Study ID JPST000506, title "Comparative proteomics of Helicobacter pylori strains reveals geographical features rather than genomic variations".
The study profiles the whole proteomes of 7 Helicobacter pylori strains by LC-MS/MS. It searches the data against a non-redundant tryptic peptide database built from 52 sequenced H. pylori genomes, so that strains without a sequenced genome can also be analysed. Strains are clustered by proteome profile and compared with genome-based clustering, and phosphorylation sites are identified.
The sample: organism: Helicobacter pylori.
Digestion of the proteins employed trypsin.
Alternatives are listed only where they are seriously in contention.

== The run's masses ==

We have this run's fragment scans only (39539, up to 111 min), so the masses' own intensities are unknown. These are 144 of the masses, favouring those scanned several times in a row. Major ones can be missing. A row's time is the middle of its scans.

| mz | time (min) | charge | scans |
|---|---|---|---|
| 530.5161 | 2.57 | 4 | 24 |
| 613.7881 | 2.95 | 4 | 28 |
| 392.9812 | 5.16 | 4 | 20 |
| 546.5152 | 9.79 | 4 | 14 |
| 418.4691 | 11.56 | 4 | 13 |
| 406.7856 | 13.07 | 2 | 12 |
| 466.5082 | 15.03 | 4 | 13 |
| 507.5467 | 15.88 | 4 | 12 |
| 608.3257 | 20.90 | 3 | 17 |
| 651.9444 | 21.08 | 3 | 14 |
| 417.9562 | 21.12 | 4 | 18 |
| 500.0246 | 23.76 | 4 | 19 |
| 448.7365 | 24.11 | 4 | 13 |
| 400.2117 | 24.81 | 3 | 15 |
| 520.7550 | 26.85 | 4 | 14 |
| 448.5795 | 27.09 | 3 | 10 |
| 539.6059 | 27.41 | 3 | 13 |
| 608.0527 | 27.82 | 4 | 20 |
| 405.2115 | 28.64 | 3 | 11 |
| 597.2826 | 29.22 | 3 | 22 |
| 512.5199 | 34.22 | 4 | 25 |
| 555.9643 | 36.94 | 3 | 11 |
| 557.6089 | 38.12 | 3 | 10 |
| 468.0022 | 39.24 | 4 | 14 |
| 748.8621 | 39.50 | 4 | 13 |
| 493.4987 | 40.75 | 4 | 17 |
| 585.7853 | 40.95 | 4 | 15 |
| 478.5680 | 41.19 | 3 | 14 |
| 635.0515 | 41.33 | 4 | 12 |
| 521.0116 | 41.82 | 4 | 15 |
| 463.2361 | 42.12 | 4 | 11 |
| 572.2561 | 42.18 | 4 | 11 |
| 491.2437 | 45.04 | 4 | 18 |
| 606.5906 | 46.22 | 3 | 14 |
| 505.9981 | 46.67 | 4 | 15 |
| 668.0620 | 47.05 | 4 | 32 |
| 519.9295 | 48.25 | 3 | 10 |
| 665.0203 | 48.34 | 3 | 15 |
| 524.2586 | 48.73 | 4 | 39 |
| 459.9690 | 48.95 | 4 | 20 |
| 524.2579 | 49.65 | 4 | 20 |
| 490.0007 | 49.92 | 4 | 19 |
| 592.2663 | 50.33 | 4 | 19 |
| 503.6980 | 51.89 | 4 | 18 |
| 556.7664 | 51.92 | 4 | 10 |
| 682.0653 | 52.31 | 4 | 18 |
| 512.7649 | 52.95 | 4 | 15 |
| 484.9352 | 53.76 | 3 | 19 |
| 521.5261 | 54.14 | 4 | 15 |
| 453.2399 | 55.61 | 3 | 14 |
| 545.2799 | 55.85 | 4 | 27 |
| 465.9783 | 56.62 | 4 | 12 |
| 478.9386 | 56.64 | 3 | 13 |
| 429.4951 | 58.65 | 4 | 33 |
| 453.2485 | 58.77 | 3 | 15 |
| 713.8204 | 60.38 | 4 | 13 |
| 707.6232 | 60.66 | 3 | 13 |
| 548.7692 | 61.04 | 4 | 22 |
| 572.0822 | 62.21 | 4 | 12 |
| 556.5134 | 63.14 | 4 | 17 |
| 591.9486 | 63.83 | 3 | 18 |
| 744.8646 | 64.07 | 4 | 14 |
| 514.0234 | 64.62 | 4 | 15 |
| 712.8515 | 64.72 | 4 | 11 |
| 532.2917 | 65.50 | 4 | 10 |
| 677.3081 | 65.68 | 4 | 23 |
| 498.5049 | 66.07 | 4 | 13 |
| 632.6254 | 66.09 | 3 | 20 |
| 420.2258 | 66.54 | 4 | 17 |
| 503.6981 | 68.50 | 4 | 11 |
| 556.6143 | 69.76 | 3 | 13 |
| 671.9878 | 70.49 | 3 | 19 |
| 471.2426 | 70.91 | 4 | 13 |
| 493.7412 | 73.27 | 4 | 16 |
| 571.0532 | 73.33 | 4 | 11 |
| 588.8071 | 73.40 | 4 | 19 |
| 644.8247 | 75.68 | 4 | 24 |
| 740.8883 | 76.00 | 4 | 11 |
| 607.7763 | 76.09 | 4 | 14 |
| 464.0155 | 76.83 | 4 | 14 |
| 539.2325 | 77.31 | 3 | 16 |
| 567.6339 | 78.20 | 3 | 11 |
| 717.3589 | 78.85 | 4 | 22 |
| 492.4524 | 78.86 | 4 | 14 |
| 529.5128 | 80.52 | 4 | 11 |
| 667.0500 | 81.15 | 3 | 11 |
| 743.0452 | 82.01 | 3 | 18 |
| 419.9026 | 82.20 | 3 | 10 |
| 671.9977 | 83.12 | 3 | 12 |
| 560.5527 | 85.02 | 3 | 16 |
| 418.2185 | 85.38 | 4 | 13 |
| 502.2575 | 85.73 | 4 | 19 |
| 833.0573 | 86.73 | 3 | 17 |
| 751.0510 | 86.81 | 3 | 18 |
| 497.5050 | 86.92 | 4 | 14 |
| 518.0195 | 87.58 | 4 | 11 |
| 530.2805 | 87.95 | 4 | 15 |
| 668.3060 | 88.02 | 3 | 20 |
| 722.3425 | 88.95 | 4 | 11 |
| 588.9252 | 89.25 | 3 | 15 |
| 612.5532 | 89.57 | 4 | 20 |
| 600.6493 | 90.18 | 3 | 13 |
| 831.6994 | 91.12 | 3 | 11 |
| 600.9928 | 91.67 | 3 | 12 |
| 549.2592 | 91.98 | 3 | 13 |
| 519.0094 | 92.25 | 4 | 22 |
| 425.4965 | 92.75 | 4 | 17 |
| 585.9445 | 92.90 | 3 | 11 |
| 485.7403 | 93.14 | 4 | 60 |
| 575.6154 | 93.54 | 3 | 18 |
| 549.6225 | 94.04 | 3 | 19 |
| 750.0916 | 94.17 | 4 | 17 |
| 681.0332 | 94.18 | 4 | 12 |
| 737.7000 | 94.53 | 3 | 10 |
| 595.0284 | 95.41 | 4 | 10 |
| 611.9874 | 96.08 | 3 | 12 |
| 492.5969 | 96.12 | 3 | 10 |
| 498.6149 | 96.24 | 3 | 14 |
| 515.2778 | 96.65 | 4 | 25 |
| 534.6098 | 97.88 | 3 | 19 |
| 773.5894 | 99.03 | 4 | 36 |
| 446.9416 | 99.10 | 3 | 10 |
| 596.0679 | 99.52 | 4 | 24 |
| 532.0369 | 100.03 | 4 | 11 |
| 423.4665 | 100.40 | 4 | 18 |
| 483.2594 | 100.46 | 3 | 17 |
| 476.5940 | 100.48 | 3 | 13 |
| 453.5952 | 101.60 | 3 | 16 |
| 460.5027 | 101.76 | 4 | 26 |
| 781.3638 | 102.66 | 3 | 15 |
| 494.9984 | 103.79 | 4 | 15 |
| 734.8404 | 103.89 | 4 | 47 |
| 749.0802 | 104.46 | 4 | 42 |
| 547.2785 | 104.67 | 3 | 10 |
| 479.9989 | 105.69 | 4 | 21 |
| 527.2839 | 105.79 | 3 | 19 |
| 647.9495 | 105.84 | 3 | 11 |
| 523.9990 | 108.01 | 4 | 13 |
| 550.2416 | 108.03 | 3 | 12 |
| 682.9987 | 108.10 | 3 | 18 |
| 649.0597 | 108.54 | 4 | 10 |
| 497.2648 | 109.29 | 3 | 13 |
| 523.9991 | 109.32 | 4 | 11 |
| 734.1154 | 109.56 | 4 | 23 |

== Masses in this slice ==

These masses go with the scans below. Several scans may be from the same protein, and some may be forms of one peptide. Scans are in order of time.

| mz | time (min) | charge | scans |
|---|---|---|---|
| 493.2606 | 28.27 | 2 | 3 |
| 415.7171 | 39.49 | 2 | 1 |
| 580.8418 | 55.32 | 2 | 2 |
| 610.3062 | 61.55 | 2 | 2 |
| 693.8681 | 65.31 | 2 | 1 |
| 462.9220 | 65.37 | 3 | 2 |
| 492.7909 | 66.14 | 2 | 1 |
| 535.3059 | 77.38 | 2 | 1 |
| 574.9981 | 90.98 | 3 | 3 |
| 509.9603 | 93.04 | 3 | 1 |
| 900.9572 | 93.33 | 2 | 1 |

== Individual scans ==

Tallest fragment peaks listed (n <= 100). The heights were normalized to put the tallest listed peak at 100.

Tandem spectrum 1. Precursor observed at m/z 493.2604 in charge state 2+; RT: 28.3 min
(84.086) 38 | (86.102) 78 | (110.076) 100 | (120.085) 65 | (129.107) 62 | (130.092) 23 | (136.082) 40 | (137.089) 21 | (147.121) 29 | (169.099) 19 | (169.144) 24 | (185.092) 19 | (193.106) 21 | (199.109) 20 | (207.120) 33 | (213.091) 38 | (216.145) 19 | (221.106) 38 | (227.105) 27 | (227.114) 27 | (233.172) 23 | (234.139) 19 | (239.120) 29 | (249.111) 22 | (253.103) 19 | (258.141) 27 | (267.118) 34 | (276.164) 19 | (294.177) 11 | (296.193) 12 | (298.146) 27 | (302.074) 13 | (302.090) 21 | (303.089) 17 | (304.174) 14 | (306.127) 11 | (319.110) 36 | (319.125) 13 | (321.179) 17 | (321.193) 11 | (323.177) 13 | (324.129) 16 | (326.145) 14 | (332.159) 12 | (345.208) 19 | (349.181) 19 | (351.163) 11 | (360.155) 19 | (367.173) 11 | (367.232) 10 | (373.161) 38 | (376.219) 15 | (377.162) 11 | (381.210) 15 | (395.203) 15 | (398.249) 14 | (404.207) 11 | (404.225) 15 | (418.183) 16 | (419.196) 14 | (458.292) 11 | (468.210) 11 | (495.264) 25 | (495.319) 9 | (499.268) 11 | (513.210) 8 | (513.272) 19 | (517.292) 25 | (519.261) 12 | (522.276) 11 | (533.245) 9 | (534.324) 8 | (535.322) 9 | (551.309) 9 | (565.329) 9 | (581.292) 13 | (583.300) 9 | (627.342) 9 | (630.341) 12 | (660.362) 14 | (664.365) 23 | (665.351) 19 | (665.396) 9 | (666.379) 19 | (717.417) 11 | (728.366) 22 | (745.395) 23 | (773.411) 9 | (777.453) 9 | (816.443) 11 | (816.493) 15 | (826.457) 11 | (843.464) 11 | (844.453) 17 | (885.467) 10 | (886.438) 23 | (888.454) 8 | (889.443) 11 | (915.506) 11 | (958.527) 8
Fragment assignments: none
Sequence: no peptide assigned

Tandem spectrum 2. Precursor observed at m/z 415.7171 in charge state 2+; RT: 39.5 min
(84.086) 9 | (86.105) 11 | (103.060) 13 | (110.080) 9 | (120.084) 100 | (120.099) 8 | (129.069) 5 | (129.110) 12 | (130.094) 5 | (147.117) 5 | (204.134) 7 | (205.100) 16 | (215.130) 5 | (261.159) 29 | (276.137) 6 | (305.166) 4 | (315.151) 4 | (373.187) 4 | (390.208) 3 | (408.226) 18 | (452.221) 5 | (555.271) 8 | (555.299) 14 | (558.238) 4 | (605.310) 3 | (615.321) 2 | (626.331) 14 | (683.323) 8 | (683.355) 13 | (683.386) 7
Fragment assignments: 120.08 (a1) | 129.07 (int(GA)) | 147.12 (y1) | 204.13 (y2) | 205.10 (b2) | 261.16 (y3) | 276.14 (b3) | 305.17 (y6-NH3++) | 408.23 (y4) | 555.30 (y5) | 626.33 (y6) | 683.36 (y7)
Sequence: FGAFFGGK
Confidence: 0.99

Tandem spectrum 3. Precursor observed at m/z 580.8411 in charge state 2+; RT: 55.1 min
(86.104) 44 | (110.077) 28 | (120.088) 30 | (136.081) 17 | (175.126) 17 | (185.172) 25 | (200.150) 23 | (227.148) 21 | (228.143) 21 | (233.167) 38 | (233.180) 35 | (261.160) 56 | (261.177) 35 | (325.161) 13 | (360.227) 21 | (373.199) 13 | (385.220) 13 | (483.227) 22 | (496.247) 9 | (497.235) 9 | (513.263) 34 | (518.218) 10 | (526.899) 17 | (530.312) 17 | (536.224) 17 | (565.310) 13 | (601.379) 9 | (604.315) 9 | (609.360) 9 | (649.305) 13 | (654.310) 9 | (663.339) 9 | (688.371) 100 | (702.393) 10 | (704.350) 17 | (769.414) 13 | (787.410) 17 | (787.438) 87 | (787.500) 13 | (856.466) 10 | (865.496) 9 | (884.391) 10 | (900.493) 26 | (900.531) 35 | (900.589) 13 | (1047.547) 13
Fragment assignments: 175.13 (y1) | 233.17 (a2) | 261.16 (b2) | 360.23 (int(FIV)) | 385.22 (y3-NH3) | 513.26 (y4-NH3) | 530.31 (y4) | 688.37 (y6) | 769.41 (y7-H2O) | 787.44 (y7) | 856.47 (b8-NH3) | 900.53 (y8)
Sequence: IFIVSAQNLR
Confidence: 0.99

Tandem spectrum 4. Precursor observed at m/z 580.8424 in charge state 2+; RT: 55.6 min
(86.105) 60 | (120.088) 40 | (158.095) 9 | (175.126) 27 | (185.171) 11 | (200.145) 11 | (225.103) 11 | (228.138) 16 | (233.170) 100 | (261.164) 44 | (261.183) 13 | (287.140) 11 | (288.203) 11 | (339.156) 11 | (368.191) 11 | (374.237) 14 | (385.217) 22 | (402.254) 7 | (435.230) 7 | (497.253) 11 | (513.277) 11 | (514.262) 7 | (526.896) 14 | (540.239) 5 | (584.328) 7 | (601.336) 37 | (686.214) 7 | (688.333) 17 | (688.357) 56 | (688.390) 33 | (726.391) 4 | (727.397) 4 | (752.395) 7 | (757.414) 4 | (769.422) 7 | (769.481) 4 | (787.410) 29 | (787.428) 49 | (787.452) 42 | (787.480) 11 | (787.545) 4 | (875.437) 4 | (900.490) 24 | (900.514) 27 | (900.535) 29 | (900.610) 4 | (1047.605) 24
The same precursor as scan 3. Recurring here: that scan's b2, y1, y7 and y8.
Fragment assignments: 158.10 (y1-NH3) | 175.13 (y1) | 200.15 (int(NL-CO)) | 228.14 (int(NL)) | 233.17 (a2) | 261.16 (b2) | 287.14 (int(SAQ)) | 288.20 (y2) | 374.24 (b3) | 385.22 (y3-NH3) | 402.25 (y3) | 513.28 (y4-NH3) | 584.33 (y5-NH3) | 601.34 (y5) | 688.39 (y6) | 769.42 (y7-H2O) | 787.45 (y7) | 900.54 (y8) | 1047.61 (y9)
Sequence: IFIVSAQNLR
Confidence: 0.99

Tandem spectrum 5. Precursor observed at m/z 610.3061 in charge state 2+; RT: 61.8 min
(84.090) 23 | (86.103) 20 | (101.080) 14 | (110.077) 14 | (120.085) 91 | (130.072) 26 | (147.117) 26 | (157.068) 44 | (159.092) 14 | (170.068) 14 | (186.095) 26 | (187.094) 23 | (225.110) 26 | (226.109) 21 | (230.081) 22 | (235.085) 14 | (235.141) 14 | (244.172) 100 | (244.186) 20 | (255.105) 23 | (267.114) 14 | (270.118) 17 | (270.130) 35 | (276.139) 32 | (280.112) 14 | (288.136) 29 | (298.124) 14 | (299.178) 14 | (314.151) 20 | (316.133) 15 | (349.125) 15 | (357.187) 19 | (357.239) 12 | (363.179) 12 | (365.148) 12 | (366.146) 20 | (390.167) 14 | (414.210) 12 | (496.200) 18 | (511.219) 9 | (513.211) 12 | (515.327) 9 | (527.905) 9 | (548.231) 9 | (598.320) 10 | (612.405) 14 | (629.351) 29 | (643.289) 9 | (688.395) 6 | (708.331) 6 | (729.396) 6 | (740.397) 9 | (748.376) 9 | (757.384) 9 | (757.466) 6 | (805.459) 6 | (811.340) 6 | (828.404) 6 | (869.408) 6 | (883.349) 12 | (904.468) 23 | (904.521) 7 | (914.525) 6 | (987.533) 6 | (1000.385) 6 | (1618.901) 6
Fragment assignments: 147.12 (y1) | 159.09 (Imm-W) | 244.17 (y2) | 288.14 (a2) | 298.12 (b2-H2O) | 314.15 (int(QNA)) | 316.13 (b2) | 357.24 (y3) | 515.33 (y5) | 629.35 (y6) | 740.40 (y7-NH3) | 904.47 (y8)
Sequence: EWFQNASLPK
Confidence: 0.99

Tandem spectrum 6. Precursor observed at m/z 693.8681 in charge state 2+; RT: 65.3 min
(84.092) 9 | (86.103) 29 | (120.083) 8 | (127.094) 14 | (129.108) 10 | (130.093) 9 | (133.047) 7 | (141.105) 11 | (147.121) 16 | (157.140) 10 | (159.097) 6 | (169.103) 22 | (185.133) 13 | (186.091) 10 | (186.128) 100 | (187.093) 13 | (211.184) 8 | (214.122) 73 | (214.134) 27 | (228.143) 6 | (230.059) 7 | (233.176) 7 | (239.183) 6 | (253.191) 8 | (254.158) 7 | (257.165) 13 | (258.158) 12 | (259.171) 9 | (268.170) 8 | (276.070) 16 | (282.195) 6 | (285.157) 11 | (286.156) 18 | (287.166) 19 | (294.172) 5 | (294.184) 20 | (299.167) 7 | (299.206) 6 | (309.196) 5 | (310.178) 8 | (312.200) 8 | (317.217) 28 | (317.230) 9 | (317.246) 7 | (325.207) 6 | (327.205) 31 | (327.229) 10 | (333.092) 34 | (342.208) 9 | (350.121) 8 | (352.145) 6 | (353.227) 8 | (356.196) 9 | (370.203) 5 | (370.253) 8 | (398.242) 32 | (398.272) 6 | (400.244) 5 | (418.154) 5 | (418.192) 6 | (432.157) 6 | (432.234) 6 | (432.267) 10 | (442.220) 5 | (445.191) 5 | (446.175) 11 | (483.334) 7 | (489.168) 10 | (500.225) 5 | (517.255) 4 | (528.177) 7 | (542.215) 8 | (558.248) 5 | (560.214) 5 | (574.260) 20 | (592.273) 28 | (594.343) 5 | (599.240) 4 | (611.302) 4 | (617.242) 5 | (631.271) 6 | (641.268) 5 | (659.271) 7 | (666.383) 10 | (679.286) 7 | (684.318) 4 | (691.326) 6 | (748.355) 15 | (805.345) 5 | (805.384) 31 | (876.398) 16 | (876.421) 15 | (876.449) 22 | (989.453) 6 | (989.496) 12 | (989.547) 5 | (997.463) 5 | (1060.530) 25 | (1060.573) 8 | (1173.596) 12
Fragment assignments: 186.13 (a2) | 214.12 (b2) | 285.16 (int(AGGV)) | 299.17 (int(IAGG)) | 299.21 (a3) | 309.20 (b3-H2O) | 310.18 (b3-NH3) | 317.22 (y3) | 327.21 (b3) | 398.24 (b4) | 432.16 (int(GVC(+57.02)D)) | 432.23 (y4) | 446.18 (int(C(+57.02)DGL)) | 574.26 (y5-H2O) | 592.27 (y5) | 691.33 (y6) | 748.36 (y7) | 805.38 (y8) | 876.42 (y9) | 989.50 (y10) | 1060.53 (y11) | 1173.60 (y12)
Sequence: NVIAIAGGVC(+57.02)DGLK
Confidence: 0.99

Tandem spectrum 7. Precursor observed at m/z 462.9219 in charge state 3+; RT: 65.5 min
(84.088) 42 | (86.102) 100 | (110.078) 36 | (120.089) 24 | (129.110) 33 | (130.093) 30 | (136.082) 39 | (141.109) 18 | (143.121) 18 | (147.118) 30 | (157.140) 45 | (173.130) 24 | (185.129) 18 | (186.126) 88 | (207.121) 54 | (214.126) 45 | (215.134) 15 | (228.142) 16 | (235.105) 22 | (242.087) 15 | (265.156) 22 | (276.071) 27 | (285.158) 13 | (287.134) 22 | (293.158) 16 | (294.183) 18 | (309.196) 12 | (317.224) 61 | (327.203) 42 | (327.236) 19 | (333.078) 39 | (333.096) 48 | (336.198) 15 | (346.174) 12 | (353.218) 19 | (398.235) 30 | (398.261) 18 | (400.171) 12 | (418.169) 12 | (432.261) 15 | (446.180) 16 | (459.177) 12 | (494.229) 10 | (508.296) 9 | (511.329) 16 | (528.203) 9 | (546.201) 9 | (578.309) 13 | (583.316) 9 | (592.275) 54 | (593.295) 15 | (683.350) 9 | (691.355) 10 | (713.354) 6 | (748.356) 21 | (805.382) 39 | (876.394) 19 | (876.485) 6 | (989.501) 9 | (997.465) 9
The same neutral mass as scan 6, in a different charge state and at about the same time. The peaks in common include scan 6's b2, b3, b4, y3, y5, y7, y8 and y10.
Fragment assignments: 147.12 (y1) | 186.13 (a2) | 214.13 (b2) | 215.13 (b2 isotope) | 285.16 (int(AGGV)) | 309.20 (b3-H2O) | 317.22 (y3) | 327.20 (b3) | 346.17 (y6++) | 398.24 (b4) | 432.26 (y4) | 511.33 (b5) | 578.31 (y12-H2O++) | 592.28 (y5) | 691.36 (y6) | 748.36 (y7) | 805.38 (y8) | 876.39 (y9) | 989.50 (y10)
Sequence: NVIAIAGGVC(+57.02)DGLK
Confidence: 0.99

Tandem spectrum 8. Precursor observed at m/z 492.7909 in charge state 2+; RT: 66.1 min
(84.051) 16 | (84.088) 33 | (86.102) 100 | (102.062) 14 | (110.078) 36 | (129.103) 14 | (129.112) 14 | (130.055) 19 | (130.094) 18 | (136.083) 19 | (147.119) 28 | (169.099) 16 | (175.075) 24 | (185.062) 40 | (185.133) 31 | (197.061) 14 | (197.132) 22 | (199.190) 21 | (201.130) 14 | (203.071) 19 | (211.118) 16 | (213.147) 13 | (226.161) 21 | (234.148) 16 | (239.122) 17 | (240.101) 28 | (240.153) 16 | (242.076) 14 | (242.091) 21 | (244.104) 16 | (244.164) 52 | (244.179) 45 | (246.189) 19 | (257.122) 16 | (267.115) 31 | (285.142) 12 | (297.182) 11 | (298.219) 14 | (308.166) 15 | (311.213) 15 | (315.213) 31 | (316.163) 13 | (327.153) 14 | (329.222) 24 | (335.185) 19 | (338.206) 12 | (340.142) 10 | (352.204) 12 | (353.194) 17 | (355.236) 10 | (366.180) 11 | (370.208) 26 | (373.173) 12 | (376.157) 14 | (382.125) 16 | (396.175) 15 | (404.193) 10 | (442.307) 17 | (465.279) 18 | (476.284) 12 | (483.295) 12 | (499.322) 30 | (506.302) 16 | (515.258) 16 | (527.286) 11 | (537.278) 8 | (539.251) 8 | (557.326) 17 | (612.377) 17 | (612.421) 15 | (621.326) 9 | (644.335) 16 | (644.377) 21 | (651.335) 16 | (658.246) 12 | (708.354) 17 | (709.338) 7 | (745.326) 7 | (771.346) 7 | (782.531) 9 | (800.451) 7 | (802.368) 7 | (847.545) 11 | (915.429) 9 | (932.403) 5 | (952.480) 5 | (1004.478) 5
Fragment assignments: 129.10 (y1-H2O) | 130.09 (y1-NH3) | 147.12 (y1) | 175.08 (a2) | 185.06 (b2-H2O) | 203.07 (b2) | 226.16 (y2-H2O) | 242.08 (b3-H2O) | 244.16 (y2) | 315.21 (y3) | 373.17 (b4) | 499.32 (y5) | 557.33 (b6) | 612.42 (y6) | 782.53 (y8)
Sequence: DSGLLALAPK
Confidence: 0.99

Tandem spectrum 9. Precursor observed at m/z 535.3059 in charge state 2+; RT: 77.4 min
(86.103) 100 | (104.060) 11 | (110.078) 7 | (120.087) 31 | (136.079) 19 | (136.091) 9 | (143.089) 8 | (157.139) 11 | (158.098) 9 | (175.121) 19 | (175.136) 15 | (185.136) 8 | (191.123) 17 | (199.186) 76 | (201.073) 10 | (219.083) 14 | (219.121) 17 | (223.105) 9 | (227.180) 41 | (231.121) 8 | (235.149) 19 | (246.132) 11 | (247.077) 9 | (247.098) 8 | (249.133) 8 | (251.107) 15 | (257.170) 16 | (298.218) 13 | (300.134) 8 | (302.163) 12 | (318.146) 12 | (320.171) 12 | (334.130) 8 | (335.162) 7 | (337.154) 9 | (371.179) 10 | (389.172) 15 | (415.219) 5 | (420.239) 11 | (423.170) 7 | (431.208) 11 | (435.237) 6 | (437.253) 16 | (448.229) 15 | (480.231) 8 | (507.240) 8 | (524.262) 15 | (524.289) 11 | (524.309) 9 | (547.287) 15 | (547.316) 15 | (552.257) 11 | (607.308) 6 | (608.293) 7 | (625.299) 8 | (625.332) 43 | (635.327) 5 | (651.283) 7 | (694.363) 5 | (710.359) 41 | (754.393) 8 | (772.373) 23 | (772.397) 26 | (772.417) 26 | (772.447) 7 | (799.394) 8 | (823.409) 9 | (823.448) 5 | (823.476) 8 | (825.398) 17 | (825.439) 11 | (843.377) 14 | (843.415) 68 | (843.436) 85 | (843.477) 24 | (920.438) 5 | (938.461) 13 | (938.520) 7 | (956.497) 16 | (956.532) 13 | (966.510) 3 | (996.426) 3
Fragment assignments: 136.08 (Imm-Y) | 158.10 (y1-NH3) | 175.12 (y1) | 199.19 (a2) | 227.18 (b2) | 257.17 (y2-NH3) | 298.22 (b3) | 420.24 (y3-NH3) | 437.25 (y3) | 507.24 (y4-NH3) | 524.29 (y4) | 607.31 (y5-H2O) | 608.29 (y5-NH3) | 625.33 (y5) | 754.39 (y6-H2O) | 772.40 (y6) | 825.44 (y7-H2O) | 843.44 (y7) | 938.52 (y8-H2O) | 956.53 (y8)
Sequence: ILAFTSYVR
Confidence: 0.99

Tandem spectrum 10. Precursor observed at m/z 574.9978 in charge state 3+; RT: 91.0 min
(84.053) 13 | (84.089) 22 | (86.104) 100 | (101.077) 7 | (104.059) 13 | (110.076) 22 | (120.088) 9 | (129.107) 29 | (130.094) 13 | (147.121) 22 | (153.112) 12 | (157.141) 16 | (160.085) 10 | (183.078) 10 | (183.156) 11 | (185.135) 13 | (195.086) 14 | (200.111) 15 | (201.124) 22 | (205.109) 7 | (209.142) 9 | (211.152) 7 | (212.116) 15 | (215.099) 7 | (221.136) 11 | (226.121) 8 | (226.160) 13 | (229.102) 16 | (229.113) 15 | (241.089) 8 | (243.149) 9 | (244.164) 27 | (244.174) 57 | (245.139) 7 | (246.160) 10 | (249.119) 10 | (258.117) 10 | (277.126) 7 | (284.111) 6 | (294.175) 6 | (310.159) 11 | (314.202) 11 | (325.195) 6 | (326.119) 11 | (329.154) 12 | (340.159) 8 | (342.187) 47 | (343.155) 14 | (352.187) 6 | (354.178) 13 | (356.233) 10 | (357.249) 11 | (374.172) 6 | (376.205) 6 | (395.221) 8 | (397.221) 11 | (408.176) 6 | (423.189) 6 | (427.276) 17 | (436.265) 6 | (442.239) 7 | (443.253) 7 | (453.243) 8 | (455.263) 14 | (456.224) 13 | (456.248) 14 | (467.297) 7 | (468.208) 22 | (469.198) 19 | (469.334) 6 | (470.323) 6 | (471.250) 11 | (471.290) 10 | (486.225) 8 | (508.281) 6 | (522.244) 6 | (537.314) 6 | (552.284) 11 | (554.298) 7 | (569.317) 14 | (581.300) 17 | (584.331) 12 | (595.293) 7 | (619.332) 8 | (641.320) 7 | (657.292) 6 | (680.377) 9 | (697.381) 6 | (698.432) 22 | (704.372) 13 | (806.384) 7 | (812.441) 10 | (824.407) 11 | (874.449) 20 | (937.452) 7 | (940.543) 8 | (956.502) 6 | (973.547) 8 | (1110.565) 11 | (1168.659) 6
Fragment assignments: 185.14 (b2) | 244.16 (y2) | 357.25 (y3) | 442.24 (b4) | 456.25 (b8++) | 470.32 (y4) | 537.31 (b5-H2O) | 569.32 (parent-NH3+++) | 584.33 (y5-NH3) | 697.38 (y12-NH3++) | 698.43 (y6) | 812.44 (y7) | 940.54 (y8) | 1168.66 (y10)
Sequence: LAQELDIKNPMLLPK
Confidence: 0.90

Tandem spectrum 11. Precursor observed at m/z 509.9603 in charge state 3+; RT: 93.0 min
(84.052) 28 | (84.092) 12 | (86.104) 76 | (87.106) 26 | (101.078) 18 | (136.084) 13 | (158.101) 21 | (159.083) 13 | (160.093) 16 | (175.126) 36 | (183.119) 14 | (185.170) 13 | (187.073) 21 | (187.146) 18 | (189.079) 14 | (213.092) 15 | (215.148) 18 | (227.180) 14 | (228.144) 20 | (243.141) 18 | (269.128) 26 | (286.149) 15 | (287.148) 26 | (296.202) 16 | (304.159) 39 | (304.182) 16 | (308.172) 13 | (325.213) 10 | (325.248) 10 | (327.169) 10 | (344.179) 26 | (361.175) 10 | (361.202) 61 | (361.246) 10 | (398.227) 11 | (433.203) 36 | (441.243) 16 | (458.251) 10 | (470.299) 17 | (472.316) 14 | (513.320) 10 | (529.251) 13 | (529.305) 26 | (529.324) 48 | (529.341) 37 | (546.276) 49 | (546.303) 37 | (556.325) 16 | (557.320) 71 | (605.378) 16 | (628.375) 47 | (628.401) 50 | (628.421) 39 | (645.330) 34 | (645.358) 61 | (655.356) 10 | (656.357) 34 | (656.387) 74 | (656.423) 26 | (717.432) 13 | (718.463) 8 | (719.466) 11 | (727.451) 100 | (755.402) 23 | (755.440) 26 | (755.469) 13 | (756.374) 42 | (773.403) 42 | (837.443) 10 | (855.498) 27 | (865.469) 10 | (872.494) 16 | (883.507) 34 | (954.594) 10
Fragment assignments: 286.15 (y2-H2O) | 296.20 (int(PVV)) | 304.16 (y2) | 344.18 (b3-NH3) | 361.20 (b3) | 433.20 (y3) | 458.25 (b4) | 529.25 (y4-NH3) | 529.32 (a5) | 546.28 (y4) | 557.32 (b5) | 628.40 (a6) | 645.36 (y5) | 656.39 (b6) | 727.45 (a7) | 755.40 (y6-H2O) | 755.47 (b7) | 756.37 (y6-NH3) | 773.40 (y6) | 872.49 (y7) | 883.51 (b8)
Sequence: GFRPVVVQVLEER
Confidence: 0.99

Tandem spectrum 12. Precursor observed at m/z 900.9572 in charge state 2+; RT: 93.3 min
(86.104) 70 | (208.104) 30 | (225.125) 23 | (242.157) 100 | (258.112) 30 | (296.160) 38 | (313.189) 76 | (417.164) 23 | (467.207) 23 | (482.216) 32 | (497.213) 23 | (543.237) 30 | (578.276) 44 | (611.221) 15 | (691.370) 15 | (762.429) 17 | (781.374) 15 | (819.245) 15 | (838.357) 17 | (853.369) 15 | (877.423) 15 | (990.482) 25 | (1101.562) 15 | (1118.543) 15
Fragment assignments: 225.13 (b2-NH3) | 242.16 (b2) | 258.11 (int(QE)) | 296.16 (b3-NH3) | 313.19 (b3) | 578.28 (y5) | 691.37 (y6) | 762.43 (y7) | 877.42 (y8) | 990.48 (y9) | 1101.56 (y10-NH3) | 1118.54 (y10)
Sequence: IQALQEQIDALSSQEK
Confidence: 0.99

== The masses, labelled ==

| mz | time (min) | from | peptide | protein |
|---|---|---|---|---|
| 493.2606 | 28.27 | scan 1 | no label | - |
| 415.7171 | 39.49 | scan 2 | FGAFFGGK | gpsA |
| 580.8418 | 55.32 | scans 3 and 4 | IFIVSAQNLR | a variant or close relative of Sodium:proton antiporter (A0AAC8SB45) |
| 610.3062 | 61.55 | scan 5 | EWFQNASLPK | gpsA |
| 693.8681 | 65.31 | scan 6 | NVIAIAGGVC(+57.02)DGLK | gpsA |
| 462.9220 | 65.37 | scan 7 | NVIAIAGGVC(+57.02)DGLK | gpsA |
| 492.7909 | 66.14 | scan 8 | DSGLLALAPK | Sodium:proton antiporter (A0AAC8SB45) |
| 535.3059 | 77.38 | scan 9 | ILAFTSYVR | Sodium:proton antiporter (A0AAC8SB45) |
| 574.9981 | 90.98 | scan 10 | LAQELDIKNPMLLPK | rplE |
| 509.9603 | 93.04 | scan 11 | GFRPVVVQVLEER | Sodium:proton antiporter (A0AAC8SB45) |
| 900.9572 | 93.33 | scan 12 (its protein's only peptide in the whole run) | IQALQEQIDALSSQEK | Copper resistance outer membrane protein CrdB (A0AAX0RKI5) (rests on one peptide) |

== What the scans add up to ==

- Scans 2, 5, 6 and 7: 3 peptides of Glycerol-3-phosphate dehydrogenase [NAD(P)+] (gpsA, O25614). These scans cover residues 77-86, 178-191 and 211-218 of its 312 residues.
- Scans 3, 4, 8, 9 and 11: 4 peptides of Sodium:proton antiporter (C2842_04980, A0AAC8SB45) or of its close relatives.